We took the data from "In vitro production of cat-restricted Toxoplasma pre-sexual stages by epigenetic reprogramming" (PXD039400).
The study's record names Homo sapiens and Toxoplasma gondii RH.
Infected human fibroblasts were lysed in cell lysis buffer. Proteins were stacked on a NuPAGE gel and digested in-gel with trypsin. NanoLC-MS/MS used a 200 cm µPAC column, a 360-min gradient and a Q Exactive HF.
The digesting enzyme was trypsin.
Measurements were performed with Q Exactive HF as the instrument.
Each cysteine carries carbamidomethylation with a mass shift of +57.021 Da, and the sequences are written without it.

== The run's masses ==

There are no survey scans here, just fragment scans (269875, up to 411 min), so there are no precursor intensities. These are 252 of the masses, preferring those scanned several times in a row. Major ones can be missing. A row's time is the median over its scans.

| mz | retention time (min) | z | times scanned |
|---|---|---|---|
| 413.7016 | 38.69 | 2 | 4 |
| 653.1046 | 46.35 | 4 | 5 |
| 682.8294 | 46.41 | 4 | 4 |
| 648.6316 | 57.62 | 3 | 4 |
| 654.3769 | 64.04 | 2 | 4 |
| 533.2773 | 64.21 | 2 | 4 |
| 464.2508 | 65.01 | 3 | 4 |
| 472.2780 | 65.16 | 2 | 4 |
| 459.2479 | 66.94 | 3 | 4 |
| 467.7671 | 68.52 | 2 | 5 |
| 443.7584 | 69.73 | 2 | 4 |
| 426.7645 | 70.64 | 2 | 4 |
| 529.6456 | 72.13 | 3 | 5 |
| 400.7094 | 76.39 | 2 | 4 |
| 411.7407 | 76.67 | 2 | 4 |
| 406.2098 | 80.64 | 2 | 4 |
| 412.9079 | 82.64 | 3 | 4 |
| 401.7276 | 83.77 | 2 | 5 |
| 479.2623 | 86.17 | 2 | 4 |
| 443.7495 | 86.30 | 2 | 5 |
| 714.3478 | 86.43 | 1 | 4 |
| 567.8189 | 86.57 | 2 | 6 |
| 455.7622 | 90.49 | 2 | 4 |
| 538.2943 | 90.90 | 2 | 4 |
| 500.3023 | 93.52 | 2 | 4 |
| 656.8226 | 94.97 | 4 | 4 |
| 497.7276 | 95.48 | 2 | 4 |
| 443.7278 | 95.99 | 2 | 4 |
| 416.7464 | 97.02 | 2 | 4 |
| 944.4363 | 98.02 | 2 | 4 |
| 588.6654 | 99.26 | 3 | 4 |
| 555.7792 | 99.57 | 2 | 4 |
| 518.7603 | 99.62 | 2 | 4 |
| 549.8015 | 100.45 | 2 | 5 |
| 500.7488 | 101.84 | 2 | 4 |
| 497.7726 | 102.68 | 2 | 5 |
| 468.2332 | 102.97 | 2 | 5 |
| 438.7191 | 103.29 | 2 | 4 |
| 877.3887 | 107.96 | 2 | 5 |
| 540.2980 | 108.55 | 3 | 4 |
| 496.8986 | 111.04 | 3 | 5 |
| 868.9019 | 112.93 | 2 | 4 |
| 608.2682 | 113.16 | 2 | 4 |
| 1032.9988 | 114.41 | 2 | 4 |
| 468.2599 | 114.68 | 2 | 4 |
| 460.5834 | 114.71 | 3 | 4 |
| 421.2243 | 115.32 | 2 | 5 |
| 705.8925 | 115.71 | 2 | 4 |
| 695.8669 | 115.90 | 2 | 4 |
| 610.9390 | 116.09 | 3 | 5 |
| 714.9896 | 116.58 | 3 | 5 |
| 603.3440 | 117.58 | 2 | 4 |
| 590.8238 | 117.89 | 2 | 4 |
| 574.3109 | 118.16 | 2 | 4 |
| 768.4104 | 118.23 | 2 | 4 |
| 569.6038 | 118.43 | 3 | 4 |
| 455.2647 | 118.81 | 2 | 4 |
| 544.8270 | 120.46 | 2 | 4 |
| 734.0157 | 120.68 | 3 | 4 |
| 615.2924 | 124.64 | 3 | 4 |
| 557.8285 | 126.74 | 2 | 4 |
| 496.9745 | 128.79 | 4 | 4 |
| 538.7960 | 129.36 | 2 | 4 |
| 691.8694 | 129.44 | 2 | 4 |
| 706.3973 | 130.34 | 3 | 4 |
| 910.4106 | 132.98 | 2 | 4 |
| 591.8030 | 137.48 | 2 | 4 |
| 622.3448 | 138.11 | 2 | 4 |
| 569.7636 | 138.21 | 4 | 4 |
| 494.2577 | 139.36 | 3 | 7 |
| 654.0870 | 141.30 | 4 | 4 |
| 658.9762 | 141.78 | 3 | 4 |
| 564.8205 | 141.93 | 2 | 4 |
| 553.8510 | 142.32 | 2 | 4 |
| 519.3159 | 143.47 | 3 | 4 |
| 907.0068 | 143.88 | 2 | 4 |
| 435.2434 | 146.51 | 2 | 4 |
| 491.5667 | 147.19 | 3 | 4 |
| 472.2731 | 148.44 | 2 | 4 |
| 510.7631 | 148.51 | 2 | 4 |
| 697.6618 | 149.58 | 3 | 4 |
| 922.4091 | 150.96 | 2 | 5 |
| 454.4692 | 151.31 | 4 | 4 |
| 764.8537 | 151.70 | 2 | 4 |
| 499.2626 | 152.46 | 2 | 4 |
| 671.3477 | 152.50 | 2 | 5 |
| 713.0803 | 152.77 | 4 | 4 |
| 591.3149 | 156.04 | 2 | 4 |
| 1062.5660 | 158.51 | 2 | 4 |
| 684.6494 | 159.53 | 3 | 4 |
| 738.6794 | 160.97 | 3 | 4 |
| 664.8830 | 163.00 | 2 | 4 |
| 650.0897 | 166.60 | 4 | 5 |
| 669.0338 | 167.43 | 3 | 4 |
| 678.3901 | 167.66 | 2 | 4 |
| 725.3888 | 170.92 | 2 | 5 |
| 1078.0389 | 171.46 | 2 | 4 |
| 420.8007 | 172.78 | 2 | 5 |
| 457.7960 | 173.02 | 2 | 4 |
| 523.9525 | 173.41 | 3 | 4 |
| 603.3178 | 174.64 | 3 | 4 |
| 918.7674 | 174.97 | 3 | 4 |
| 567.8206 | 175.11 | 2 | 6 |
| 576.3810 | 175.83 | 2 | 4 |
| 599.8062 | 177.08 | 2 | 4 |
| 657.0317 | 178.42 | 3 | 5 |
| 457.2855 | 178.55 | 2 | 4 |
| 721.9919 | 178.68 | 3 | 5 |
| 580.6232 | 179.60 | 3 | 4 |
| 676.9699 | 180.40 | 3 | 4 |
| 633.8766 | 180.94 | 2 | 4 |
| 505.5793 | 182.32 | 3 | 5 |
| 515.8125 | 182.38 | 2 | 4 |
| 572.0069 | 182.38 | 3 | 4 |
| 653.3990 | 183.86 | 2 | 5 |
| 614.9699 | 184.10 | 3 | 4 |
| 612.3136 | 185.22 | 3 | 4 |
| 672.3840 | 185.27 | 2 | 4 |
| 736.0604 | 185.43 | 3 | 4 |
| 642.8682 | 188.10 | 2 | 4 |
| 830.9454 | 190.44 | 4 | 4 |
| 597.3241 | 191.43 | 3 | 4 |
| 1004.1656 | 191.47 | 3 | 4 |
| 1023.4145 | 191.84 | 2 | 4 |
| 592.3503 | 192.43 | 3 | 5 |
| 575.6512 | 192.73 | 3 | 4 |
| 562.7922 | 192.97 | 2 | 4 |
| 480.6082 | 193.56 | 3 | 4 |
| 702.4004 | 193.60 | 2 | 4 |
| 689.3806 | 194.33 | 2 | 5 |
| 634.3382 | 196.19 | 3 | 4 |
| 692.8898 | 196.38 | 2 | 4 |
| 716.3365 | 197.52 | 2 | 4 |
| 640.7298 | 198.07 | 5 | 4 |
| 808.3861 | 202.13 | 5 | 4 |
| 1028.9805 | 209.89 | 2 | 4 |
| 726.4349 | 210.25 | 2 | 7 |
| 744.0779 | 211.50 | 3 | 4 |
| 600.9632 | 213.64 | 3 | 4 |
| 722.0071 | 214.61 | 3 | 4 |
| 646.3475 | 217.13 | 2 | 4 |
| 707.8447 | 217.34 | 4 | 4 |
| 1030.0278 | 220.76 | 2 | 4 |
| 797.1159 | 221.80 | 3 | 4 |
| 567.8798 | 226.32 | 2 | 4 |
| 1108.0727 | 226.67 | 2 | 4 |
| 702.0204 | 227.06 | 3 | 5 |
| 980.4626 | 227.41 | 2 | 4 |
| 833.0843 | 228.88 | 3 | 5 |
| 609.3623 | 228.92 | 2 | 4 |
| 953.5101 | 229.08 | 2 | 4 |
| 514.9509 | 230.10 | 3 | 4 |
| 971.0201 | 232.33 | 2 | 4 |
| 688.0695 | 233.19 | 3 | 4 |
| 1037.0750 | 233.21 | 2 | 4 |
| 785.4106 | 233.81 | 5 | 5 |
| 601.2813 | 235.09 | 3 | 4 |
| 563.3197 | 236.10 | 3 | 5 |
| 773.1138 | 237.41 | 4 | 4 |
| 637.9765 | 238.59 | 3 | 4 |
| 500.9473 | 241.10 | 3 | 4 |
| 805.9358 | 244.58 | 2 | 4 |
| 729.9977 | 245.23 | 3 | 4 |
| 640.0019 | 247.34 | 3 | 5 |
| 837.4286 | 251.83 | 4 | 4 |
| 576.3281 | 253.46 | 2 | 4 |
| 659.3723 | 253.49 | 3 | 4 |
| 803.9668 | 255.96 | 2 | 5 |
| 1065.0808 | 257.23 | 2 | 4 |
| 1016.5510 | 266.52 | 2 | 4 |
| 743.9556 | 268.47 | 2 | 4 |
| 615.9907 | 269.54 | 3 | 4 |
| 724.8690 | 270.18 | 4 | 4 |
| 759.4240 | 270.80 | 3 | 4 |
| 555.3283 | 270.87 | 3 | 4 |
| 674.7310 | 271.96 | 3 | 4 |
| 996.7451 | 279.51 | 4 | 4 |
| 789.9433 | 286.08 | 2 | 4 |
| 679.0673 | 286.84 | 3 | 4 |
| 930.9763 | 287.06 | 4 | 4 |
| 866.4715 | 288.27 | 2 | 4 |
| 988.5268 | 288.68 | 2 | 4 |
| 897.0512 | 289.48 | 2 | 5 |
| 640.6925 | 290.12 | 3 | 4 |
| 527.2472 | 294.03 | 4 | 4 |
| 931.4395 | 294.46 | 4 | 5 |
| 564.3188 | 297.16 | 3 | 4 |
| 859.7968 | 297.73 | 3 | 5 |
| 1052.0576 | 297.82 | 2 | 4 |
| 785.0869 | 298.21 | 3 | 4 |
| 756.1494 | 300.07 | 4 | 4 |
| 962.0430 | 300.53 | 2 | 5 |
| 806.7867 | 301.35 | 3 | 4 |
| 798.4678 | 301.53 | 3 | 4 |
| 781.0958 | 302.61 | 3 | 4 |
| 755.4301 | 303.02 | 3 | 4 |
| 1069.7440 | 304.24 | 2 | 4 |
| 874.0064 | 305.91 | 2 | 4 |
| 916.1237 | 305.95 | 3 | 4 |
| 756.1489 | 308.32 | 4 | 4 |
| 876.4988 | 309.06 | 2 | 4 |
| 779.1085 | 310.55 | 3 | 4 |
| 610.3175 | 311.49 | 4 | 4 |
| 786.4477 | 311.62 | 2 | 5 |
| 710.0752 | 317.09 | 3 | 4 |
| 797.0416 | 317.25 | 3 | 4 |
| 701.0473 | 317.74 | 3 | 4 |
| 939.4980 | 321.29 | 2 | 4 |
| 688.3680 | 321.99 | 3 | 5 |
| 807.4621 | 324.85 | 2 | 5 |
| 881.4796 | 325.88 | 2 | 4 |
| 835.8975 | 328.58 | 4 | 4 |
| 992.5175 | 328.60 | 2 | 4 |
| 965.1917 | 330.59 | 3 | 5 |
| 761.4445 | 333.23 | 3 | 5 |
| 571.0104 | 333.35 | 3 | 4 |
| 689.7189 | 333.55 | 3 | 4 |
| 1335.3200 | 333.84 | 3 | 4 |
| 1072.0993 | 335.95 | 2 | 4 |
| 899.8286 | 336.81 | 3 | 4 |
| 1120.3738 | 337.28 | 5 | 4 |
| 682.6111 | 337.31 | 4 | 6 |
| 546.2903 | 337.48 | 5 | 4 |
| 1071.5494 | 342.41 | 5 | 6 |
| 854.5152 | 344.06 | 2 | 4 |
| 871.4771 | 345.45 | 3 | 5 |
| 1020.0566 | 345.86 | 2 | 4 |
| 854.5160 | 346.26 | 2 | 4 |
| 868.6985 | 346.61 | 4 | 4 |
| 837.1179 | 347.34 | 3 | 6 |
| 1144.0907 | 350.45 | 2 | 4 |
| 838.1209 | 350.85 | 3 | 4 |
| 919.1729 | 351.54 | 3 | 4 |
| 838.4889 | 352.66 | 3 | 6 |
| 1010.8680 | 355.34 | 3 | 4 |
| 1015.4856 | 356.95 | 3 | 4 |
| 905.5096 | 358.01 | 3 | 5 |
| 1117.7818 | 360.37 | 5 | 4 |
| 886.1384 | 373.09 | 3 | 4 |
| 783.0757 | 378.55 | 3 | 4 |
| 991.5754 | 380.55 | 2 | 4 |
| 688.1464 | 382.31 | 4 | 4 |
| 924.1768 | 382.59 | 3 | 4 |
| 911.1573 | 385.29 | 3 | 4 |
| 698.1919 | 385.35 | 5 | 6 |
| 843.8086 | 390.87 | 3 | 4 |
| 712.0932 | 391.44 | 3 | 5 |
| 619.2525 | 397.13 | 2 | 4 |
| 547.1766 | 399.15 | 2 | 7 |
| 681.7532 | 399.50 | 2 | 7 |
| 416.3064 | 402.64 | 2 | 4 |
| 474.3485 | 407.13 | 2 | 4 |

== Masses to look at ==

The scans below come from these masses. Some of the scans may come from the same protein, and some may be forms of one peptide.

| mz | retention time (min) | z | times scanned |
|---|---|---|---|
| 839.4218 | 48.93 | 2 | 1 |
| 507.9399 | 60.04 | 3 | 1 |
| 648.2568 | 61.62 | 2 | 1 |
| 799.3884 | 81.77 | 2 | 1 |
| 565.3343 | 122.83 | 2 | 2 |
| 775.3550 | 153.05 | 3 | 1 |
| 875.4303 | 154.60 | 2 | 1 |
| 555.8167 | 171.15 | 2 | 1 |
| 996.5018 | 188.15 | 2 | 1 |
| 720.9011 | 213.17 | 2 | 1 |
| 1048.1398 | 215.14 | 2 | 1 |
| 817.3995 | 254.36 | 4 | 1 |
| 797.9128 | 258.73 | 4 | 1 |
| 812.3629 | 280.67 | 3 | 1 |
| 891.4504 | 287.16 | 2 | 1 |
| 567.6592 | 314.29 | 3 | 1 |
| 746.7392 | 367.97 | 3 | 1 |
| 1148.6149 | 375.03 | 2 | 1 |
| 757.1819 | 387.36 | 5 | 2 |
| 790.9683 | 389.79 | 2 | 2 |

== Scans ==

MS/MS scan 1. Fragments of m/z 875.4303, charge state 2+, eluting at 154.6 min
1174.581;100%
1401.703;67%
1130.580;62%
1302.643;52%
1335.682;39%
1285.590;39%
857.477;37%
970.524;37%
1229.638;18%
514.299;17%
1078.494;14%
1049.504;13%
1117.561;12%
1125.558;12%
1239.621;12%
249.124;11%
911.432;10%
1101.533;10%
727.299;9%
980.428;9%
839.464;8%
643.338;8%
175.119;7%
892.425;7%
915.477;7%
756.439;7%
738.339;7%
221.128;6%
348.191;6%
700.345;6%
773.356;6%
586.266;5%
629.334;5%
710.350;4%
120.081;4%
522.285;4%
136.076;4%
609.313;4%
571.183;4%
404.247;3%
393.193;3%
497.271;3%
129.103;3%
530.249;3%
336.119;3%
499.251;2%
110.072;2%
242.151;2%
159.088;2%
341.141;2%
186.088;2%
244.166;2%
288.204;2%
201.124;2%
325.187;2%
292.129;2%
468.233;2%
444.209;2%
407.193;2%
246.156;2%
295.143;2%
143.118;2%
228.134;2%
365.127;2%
Identified fragments: 175.119: y1 +R; 514.299: y4 +PLE; 643.338: y5 +E; 756.439: y6 +I; 857.477: y7 +T; 1130.580: y9 +CL; 1229.638: y10 +V; 1401.703: y12 +GD; 186.088: b2 +GQ; 497.271: y4-NH3; 839.464: y7-H2O; 336.119: internal YGD; 136.076: imm Y
Top hit: GQYGDVCLTIEPLER, probability 0.99

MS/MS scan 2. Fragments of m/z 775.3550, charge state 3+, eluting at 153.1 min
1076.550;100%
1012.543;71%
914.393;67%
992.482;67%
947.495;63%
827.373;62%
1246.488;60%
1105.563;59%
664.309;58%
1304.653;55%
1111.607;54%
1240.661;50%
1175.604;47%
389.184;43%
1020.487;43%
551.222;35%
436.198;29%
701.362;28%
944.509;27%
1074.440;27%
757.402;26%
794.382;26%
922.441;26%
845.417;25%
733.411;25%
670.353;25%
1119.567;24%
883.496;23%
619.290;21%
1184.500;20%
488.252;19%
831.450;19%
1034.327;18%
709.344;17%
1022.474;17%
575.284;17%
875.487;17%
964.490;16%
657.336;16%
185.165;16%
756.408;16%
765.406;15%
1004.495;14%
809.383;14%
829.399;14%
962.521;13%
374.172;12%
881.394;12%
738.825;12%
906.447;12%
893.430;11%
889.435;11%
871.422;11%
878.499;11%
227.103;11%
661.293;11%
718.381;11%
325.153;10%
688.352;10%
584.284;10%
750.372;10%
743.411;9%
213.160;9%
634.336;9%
Identified fragments: none
Top hit: unidentified

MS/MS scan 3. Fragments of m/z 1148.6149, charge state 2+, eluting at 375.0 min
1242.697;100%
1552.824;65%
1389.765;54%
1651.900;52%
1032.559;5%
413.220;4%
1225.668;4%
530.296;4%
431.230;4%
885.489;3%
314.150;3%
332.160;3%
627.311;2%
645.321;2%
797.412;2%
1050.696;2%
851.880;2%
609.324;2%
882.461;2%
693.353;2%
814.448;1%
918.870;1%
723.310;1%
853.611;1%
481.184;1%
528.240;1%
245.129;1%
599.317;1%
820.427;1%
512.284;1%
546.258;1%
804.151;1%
Identified fragments: 814.448: y7; 885.489: y8 +A; 1032.559: y9 +F; 1242.697: y11 +PL; 1389.765: y12 +F; 1552.824: y13 +Y; 1651.900: y14 +V; 546.258: b5; 645.321: b6 +V; 1225.668: y11-NH3; 528.240: b5-H2O; 627.311: b6-H2O; 245.129: internal PF; 314.150: internal PFS-H2O; 332.160: internal PFS; 431.230: internal VPFS; 530.296: internal PFSVV
Top hit: DVPFSVVYFPLFANLNQLGR, probability 0.90

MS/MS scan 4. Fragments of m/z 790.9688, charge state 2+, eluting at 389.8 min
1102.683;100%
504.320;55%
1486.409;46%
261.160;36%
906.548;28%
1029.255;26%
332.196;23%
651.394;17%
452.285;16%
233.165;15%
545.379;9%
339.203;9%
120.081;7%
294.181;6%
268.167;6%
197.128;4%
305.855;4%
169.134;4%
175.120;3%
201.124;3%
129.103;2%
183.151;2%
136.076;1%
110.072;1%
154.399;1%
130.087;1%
Identified fragments: 294.181: y2 +FK; 504.320: y4 +PI; 651.394: y5 +F; 906.548: y8 +AAL; 1102.683: y10 +PV; 261.160: b2 +LF; 332.196: b3 +A; 129.103: y1-H2O; 130.087: y1-NH3; 233.165: a2; 169.134: internal PV-CO; 197.128: internal PV; 268.167: internal PVA; 339.203: internal PVAA; 452.285: internal PVAAL; 120.081: imm F
Top hit: LFAFPVAALFPIFK, probability 0.99

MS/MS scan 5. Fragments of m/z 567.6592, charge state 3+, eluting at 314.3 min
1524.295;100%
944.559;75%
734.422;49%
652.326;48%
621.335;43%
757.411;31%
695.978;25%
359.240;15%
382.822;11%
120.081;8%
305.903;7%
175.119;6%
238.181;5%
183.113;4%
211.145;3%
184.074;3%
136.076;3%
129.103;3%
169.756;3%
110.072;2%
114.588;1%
Identified fragments: 175.119: y1 +R; 359.240: y3 +IA; 621.335: y5 +FD; 734.422: y6 +L; 944.559: y8 +PL; 757.411: b7; 211.145: internal LP; 120.081: imm F
Top hit: SKADEILPLLFDIAR, probability 0.90

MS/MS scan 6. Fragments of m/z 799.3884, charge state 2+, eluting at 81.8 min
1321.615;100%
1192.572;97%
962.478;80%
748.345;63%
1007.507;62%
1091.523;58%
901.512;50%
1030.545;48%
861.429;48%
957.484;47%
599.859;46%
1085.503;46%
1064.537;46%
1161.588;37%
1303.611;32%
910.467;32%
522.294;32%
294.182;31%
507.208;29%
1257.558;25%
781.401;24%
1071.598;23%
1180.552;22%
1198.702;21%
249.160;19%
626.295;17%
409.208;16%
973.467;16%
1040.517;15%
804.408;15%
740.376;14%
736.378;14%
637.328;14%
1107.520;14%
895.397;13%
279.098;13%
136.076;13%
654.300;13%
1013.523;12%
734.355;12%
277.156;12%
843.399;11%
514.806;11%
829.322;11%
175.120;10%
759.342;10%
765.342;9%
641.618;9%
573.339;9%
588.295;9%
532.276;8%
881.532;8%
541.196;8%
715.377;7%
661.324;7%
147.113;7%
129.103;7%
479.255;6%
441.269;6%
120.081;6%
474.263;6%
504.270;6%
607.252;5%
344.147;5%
Identified fragments: 175.120: y1 +R; 532.276: y4 +DEI; 661.324: y5 +E; 748.345: y6 +S; 861.429: y7 +L; 962.478: y8 +T; 1091.523: y9 +E; 1192.572: y10 +T; 1321.615: y11 +E; 277.156: b2 +YL; 1303.611: y11-H2O; 249.160: a2; 136.076: imm Y
Top hit: YLETETLSEDEIR, probability 0.99

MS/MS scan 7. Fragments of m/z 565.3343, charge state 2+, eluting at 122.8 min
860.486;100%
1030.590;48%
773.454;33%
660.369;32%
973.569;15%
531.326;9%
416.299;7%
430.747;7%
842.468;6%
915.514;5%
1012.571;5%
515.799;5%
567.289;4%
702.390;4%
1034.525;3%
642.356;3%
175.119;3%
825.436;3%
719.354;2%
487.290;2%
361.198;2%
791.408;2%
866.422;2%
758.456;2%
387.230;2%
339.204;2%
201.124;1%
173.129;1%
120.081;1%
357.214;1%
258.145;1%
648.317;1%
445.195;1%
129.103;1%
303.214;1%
Identified fragments: 175.119: y1 +R; 303.214: y2 +K; 416.299: y3 +I; 531.326: y4 +D; 660.369: y5 +E; 773.454: y6 +L; 387.230: y6^2; 860.486: y7 +S; 430.747: y7^2; 973.569: y8 +L; 487.290: y8^2; 1030.590: y9 +G; 515.799: y9^2; 357.214: b4; 642.356: y5-H2O; 842.468: y7-H2O; 339.204: b4-H2O; 129.103: a2; 173.129: internal LS-CO; 201.124: internal LS; 258.145: internal GLS; 445.195: internal SLED
Top hit: VGLSLEDIKR, probability 0.99

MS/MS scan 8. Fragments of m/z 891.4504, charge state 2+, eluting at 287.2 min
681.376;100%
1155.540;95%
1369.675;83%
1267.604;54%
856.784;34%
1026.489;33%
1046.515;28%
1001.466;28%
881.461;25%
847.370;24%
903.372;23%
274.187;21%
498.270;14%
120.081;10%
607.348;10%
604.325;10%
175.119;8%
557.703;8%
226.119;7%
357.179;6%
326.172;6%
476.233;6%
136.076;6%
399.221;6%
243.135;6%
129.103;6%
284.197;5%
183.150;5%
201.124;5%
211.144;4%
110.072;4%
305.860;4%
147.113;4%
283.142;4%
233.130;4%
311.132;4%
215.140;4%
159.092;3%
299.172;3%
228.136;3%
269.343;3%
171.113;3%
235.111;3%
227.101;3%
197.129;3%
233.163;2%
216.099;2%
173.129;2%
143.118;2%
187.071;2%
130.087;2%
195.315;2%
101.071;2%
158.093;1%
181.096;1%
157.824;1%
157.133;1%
Identified fragments: 175.119: y1 +R; 274.187: y2 +V; 681.376: y5 +PFY; 1026.489: y8 +ETD; 1155.540: y9 +E; 1369.675: y11 +TI; 171.113: b2 +GL; 284.197: b3 +L; 158.093: y1-NH3; 143.118: a2; 197.129: internal TI-H2O; 215.140: internal TI; 243.135: internal LE; 120.081: imm F; 136.076: imm Y
Top hit: GLLETIEETDPFYVR, probability 0.98

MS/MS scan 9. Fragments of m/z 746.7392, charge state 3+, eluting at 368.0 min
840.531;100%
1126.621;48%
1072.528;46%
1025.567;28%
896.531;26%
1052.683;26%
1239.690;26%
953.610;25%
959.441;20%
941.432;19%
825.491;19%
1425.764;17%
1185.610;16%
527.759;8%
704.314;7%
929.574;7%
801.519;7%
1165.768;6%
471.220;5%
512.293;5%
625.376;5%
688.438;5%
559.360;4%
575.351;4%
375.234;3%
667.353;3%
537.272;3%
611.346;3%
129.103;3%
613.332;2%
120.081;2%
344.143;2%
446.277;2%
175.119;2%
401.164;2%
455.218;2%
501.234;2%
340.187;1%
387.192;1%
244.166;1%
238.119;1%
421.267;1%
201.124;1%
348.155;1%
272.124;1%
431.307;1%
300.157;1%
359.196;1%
Identified fragments: 175.119: y1 +R; 375.234: y3 +SI; 512.293: y4 +H; 625.376: y5 +L; 825.491: y7 +SL; 896.531: y8 +A; 1025.567: y9 +E; 1126.621: y10 +T; 1239.690: y11 +L; 1425.764: y13 +GE; 272.124: b3 +GVD; 611.346: y11-H2O^2; 129.103: a2; 344.143: internal DDL
Top hit: GVDDLLSLGELTEASLLHSIR, probability 0.99

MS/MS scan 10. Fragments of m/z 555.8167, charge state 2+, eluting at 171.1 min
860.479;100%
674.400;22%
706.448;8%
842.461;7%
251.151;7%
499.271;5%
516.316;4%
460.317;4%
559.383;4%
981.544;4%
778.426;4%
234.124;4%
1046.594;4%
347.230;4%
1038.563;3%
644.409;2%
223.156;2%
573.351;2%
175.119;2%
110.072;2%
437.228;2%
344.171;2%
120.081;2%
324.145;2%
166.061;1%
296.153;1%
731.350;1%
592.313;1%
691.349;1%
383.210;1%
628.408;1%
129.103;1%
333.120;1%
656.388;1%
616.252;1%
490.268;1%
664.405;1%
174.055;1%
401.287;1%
Identified fragments: 175.119: y1 +R; 573.351: y4 +LVW; 674.400: y5 +T; 860.479: y6 +W; 499.271: y7^2 +H; 251.151: b2 +LH; 437.228: b3 +W; 344.171: y2-NH3; 656.388: y5-H2O; 842.461: y6-H2O; 490.268: y7-H2O^2; 223.156: a2; 296.153: internal HW-CO; 324.145: internal HW; 110.072: imm H
Top hit: LHWTLVWR, probability 0.99

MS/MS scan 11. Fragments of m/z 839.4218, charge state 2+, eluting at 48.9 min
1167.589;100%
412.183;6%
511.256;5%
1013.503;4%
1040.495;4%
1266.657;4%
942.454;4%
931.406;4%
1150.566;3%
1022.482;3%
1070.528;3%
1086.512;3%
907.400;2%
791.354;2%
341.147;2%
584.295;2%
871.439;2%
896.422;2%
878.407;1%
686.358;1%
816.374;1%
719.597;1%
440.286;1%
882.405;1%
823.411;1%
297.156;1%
Identified fragments: 686.358: y6; 871.439: y8 +NA; 1013.503: y10 +AA; 1070.528: y11 +G; 1167.589: y12 +P; 584.295: y12^2; 1266.657: y13 +V; 341.147: b4; 412.183: b5 +A; 511.256: b6 +V; 297.156: internal PGAA
Top hit: DPGAAVPGAANASAQQPR, probability 0.90

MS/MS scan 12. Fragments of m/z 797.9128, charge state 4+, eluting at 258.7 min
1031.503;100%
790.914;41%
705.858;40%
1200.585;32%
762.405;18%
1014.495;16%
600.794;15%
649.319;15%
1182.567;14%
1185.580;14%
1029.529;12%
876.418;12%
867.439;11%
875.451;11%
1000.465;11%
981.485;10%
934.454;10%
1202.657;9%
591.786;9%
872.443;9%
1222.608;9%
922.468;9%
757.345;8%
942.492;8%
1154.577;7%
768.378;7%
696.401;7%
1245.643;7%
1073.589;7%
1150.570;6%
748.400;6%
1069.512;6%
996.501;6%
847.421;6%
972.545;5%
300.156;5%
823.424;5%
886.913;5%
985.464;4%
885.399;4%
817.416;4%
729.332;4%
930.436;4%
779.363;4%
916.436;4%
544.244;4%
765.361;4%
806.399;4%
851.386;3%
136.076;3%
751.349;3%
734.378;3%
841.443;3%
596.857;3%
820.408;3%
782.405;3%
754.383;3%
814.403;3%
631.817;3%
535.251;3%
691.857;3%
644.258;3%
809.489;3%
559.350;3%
Identified fragments: 847.421: y7; 934.454: y8 +S; 1031.503: y9 +P; 1245.643: y11 +TI; 1000.465: b9; 544.244: b10^2 +S; 1200.585: b11 +L; 600.794: b11^2; 649.319: b12^2 +P; 705.858: b13^2 +L; 762.405: b14^2 +L; 790.914: b15^2 +G; 872.443: b16^2 +Y; 916.436: y8-H2O; 535.251: b10-H2O^2; 1182.567: b11-H2O; 591.786: b11-H2O^2; 782.405: b15-NH3^2; 644.258: internal PSESEN; 136.076: imm Y
Top hit: SHQDNHPLASLPLLGYSLTIPSESENIQK, probability 0.90

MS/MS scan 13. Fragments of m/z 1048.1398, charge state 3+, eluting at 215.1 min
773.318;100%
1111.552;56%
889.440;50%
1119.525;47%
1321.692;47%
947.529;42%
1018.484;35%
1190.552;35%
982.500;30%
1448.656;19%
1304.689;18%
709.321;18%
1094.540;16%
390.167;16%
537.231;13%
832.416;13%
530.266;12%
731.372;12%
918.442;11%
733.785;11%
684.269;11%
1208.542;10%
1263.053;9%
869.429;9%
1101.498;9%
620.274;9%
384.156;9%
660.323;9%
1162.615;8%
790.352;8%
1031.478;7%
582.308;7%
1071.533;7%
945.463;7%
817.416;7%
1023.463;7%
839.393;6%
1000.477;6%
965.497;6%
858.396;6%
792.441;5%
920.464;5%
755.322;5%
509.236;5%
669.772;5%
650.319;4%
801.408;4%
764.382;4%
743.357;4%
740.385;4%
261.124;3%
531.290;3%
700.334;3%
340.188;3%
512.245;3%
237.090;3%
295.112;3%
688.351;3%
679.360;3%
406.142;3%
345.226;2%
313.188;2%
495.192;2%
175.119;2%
Identified fragments: 175.119: y1 +R; 345.226: y3 +GI; 531.290: y5 +GE; 660.323: y6 +E; 731.372: y7 +A; 832.416: y8 +T; 889.440: y9 +G; 1018.484: y10 +E; 1119.525: y11 +T; 1190.552: y12 +A; 1448.656: y14 +EE; 733.785: b15^2; 1000.477: y10-H2O
Top hit: EGDGGAPHGEETAEELLEEATEGTAEGEGIR picked at isotope +2, probability 0.90

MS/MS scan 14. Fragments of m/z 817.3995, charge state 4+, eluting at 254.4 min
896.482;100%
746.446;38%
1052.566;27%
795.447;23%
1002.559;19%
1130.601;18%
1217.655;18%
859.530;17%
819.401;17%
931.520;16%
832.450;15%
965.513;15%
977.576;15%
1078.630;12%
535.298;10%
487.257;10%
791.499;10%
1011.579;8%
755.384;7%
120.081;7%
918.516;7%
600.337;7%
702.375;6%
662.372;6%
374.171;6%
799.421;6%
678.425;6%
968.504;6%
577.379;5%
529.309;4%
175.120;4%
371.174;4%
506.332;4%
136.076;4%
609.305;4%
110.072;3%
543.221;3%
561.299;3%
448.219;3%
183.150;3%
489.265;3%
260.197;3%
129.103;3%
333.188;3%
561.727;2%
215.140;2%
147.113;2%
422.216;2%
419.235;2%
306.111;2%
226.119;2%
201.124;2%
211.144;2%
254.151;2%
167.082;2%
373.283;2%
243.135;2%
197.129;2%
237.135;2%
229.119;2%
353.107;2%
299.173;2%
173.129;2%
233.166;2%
Identified fragments: 175.120: y1 +R; 662.372: y5; 799.421: y6 +H; 896.482: y7 +P; 1052.566: y9 +GV; 237.135: b2 +VH; 422.216: b4 +GQ; 535.298: b5 +L; 965.513: b9; 489.265: y8-H2O^2; 819.401: b15-H2O^2; 254.151: internal GVP; 299.173: internal GQL; 110.072: imm H; 136.076: imm Y
Top hit: VHGQLPLYGMTIEESEDEWGVPHCLTLR, probability 0.90

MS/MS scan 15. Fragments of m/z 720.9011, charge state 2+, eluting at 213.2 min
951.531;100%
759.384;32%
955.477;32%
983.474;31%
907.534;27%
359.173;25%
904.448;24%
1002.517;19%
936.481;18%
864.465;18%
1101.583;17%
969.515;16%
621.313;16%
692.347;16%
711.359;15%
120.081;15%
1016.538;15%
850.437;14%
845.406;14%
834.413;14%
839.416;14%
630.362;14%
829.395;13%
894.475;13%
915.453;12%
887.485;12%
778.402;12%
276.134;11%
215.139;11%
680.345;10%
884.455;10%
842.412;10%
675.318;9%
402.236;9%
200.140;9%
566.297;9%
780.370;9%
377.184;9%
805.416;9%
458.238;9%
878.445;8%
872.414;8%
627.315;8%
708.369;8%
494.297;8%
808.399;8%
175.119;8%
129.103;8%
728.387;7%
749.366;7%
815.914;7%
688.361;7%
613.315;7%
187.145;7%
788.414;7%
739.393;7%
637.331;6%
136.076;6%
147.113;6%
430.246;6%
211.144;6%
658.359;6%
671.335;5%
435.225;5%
Identified fragments: 147.113: y1 +K; 494.297: y4 +YAL; 951.531: y8; 276.134: b2 +FQ; 377.184: b3 +T; 129.103: y1-H2O; 359.173: b3-H2O; 458.238: internal PFNV; 120.081: imm F; 136.076: imm Y
Top hit: FQTIPFNVYALK, probability 0.90

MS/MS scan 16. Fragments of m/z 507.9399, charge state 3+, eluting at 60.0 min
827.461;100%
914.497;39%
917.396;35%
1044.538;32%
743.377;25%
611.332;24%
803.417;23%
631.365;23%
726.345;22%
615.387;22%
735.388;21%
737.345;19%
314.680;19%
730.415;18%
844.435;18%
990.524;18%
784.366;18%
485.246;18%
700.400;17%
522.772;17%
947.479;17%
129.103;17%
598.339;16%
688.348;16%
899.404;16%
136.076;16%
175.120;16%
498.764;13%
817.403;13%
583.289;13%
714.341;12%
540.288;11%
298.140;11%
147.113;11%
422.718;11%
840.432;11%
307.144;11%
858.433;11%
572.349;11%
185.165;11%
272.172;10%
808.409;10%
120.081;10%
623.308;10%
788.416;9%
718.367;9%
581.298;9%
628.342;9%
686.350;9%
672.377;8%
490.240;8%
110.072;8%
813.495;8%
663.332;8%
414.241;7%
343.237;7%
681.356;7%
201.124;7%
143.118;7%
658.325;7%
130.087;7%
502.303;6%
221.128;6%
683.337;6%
Identified fragments: 147.113: y1 +K; 623.308: y5; 737.345: y7 +GG; 947.479: y9 +PL; 1044.538: y10 +P; 522.772: y10^2; 672.377: b6; 688.348: b13^2; 129.103: y1-H2O; 130.087: y1-NH3; 628.342: y12-H2O^2; 221.128: a2; 120.081: imm F; 136.076: imm Y
Top hit: TFTKPPLGGPYSEK, probability 0.90

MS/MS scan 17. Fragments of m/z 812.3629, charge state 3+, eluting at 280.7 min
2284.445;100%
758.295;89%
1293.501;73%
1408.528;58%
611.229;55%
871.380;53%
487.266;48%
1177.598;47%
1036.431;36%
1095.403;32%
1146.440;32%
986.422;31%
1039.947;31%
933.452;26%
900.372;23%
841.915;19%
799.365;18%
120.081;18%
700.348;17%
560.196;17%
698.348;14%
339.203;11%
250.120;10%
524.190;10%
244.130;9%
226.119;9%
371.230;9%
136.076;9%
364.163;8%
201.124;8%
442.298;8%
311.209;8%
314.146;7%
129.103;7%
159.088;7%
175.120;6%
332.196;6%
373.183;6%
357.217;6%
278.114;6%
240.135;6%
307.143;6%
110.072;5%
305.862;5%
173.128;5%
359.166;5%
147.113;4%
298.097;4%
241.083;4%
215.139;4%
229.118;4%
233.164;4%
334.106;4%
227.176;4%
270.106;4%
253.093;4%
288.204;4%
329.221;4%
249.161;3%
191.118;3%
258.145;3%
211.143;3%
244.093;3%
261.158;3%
Identified fragments: 147.113: y1 +K; 307.143: y2 +C; 364.163: y3 +G; 524.190: y4 +C; 611.229: y5 +S; 758.295: y6 +F; 871.380: y7 +I; 986.422: y8 +D; 1146.440: y9 +C; 1293.501: y10 +F; 1408.528: y11 +D; 1039.947: y16^2; 244.130: b3 +VGS; 357.217: b4 +I; 226.119: b3-H2O; 339.203: b4-H2O; 129.103: a2; 329.221: a4; 173.128: internal SI-CO; 201.124: internal SI; 227.176: internal II; 229.118: internal DI; 233.164: internal LF-CO; 240.135: internal GSI-H2O; 253.093: internal HD; 258.145: internal GSI; 261.158: internal LF; 298.097: internal CH; 371.230: internal GSII; 560.196: internal FCHD; 110.072: imm H; 120.081: imm F
Top hit: VGSIILFCHDFCDIFSCGCK, probability 0.99

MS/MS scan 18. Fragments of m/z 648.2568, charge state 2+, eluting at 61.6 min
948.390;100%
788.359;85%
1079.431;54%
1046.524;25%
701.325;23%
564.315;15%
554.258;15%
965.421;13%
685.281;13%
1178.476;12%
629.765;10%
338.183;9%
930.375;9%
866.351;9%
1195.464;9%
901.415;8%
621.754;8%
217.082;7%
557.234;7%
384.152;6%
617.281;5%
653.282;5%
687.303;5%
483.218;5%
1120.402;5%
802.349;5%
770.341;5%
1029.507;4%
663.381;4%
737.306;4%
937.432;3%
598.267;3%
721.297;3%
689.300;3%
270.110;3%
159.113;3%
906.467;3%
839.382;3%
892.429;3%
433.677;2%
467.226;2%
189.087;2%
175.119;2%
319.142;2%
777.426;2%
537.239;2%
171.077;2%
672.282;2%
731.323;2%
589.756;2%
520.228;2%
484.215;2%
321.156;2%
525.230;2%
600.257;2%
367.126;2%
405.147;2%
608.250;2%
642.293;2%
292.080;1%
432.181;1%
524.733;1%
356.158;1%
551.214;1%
Identified fragments: 175.119: y1 +R; 338.183: y2 +Y; 467.226: y3 +E; 554.258: y4 +S; 701.325: y5 +F; 788.359: y6 +S; 948.390: y7 +C; 1079.431: y8 +M; 217.082: b2 +TD; 321.156: y2-NH3; 770.341: y6-H2O; 930.375: y7-H2O; 189.087: a2; 292.080: internal MC
Top hit: TDMCSFSEYR, probability 0.99
Apparently also in the isolation window: SVEM[+15.9949]HHEVM[+15.9949]EQAVPGDNVGFNVK, 4+, precursor 647.05. Ions: 564.315: y5; 663.381: y6; 737.306: b6; 777.426: y7; 866.351: b7; 965.421: b8; 1046.524: y10

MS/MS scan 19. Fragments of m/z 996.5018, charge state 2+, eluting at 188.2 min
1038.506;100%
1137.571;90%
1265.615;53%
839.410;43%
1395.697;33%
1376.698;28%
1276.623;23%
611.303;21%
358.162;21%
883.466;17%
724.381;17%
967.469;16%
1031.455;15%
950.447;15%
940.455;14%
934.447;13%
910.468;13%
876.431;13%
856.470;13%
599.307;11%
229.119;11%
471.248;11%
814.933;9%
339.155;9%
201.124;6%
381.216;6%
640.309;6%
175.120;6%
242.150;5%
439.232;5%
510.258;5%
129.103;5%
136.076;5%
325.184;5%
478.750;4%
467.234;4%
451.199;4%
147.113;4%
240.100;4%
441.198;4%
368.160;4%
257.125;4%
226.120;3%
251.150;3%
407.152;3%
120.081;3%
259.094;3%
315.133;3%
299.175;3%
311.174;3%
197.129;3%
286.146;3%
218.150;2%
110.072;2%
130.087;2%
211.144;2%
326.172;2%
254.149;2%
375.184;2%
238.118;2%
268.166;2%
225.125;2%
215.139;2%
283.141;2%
Identified fragments: 147.113: y1 +K; 218.150: y2 +A; 381.216: y3 +Y; 510.258: y4 +E; 611.303: y5 +T; 724.381: y6 +L; 839.410: y7 +D; 967.469: y8 +Q; 1038.506: y9 +A; 1137.571: y10 +V; 1265.615: y11 +Q; 229.119: b2 +VE; 358.162: b3 +E; 471.248: b4 +L; 599.307: b5 +Q; 129.103: y1-H2O; 130.087: y1-NH3; 950.447: y8-NH3; 201.124: a2; 197.129: internal LT-H2O; 215.139: internal LT; 242.150: internal LQ; 257.125: internal QQ; 259.094: internal EE; 136.076: imm Y
Top hit: VEELQQQVAQDLTEYAK, probability 0.99

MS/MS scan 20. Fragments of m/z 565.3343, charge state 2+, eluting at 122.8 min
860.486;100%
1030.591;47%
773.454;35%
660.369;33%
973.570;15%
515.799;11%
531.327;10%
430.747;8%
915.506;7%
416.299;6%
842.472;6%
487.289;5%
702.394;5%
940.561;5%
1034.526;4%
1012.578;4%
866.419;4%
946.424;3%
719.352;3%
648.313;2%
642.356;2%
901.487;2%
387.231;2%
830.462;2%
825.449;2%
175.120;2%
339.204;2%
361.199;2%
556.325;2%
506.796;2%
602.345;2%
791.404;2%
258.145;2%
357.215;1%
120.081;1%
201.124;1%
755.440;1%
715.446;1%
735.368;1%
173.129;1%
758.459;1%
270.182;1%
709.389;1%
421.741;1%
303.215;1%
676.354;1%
Same precursor as scan 7 and at about the same time. Shared peaks include scan 7's y6, y6^2, y7, y7^2, y8, y8^2, y9 and y9^2.
Identified fragments: 175.120: y1 +R; 303.215: y2 +K; 416.299: y3 +I; 531.327: y4 +D; 660.369: y5 +E; 773.454: y6 +L; 387.231: y6^2; 860.486: y7 +S; 430.747: y7^2; 973.570: y8 +L; 487.289: y8^2; 1030.591: y9 +G; 515.799: y9^2; 270.182: b3 +VGL; 357.215: b4 +S; 642.356: y5-H2O; 755.440: y6-H2O; 842.472: y7-H2O; 421.741: y7-H2O^2; 1012.578: y9-H2O; 506.796: y9-H2O^2; 339.204: b4-H2O; 556.325: precursor-H2O^2; 173.129: internal LS-CO; 201.124: internal LS; 258.145: internal GLS
Top hit: VGLSLEDIKR, probability 0.99

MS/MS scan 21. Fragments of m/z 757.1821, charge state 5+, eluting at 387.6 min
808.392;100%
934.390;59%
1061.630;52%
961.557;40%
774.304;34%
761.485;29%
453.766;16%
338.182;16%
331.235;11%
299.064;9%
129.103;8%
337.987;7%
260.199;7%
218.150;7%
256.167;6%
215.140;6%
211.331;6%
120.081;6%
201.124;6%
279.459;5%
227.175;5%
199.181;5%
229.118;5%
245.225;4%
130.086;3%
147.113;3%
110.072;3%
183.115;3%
Identified fragments: 147.113: y1 +K; 218.150: y2 +A; 331.235: y3 +L; 808.392: y14^2; 215.140: b2 +LT; 934.390: b9; 129.103: y1-H2O; 130.086: y1-NH3; 201.124: y2-NH3; 774.304: b7-H2O; 199.181: internal LL-CO; 227.175: internal LL; 229.118: internal LD; 256.167: internal AAL; 338.182: internal ISH; 110.072: imm H; 120.081: imm F
Top hit: LTCNDTSAALLISHIVQSEIGDFDEALDREHLAK, probability 0.60 / something else, probability 0.40

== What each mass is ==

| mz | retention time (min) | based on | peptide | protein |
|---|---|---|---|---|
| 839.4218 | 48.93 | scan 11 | DPGAAVPGAANASAQQPR | LOX |
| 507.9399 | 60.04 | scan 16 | TFTKPPLGGPYSEK | Uncharacterized protein (A0A125YKB8) |
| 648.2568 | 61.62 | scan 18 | TDMCSFSEYR | 60S ribosomal protein L24, putative (A0A0F7UZ06) |
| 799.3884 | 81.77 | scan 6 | YLETETLSEDEIR | Elongation factor G, mitochondrial (V4YW42) |
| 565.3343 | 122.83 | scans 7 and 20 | VGLSLEDIKR | 60S ribosomal protein L24, putative (A0A0F7UZ06) |
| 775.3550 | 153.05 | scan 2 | unknown | - |
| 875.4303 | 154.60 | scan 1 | GQYGDVCLTIEPLER | Elongation factor G, mitochondrial (V4YW42) |
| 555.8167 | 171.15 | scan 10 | LHWTLVWR | 60S ribosomal protein L24, putative (A0A0F7UZ06) |
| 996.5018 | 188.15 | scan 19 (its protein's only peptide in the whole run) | VEELQQQVAQDLTEYAK | Ribosomal protein S18 (V4ZC90) (rests on one peptide) |
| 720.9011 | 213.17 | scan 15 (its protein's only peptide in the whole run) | FQTIPFNVYALK | PDGFRA (rests on one peptide) |
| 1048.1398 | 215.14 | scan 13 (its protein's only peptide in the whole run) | EGDGGAPHGEETAEELLEEATEGTAEGEGIR picked at isotope +2 | Uncharacterized protein (B9QN82) (rests on one peptide) |
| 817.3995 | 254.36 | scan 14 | VHGQLPLYGMTIEESEDEWGVPHCLTLR | FARP1 |
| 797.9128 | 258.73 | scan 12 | SHQDNHPLASLPLLGYSLTIPSESENIQK | FARP1 |
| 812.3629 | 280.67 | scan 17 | VGSIILFCHDFCDIFSCGCK | Longevity-assurance (LAG1) domain-containing protein (B9PSW9) |
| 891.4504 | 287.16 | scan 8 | GLLETIEETDPFYVR | Myosin I (B9Q536) |
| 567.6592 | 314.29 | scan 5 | SKADEILPLLFDIAR | Uncharacterized protein (A0A125YKB8) |
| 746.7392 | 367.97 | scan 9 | GVDDLLSLGELTEASLLHSIR | Myosin I (B9Q536) |
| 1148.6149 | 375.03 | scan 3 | DVPFSVVYFPLFANLNQLGR | SLC25A22 |
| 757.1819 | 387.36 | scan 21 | LTCNDTSAALLISHIVQSEIGDFDEALDREHLAK (uncertain) | FARP1, if the peptide is right |
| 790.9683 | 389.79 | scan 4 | LFAFPVAALFPIFK | Longevity-assurance (LAG1) domain-containing protein (B9PSW9) |

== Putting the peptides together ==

- Scans 1 and 6: 2 peptides of Elongation factor G, mitochondrial (TGVEG_223970, V4YW42, Toxoplasma gondii). These scans cover residues 516-528 and 792-806 of its 1011 residues.
- Scans 4 and 17: 2 peptides of Longevity-assurance (LAG1) domain-containing protein (BN1205_032050, B9PSW9, Toxoplasma gondii). These scans cover residues 197-216 and 243-256 of its 342 residues.
- Scans 5 and 16: 2 peptides of Uncharacterized protein (TGVEG_264720, A0A125YKB8, Toxoplasma gondii). These scans cover residues 262-276 and 726-739 of its 899 residues.
- Scans 7, 10, 18 and 20: 3 peptides of 60S ribosomal protein L24, putative (BN1205_104030, A0A0F7UZ06, Toxoplasma gondii). These scans cover residues 10-19, 56-63 and 91-100 of its 155 residues.
- Scans 8 and 9: 2 peptides of Myosin I (BN1205_024600, B9Q536, Toxoplasma gondii). These scans cover residues 130-150 and 862-876 of its 1821 residues.
- Scans 12 and 14: 2 peptides of FERM, ARHGEF and pleckstrin domain-containing protein 1 (FARP1, Q9Y4F1, Homo sapiens). These scans cover residues 801-828 and 966-994 of its 1045 residues. Scan 21 may belong here too.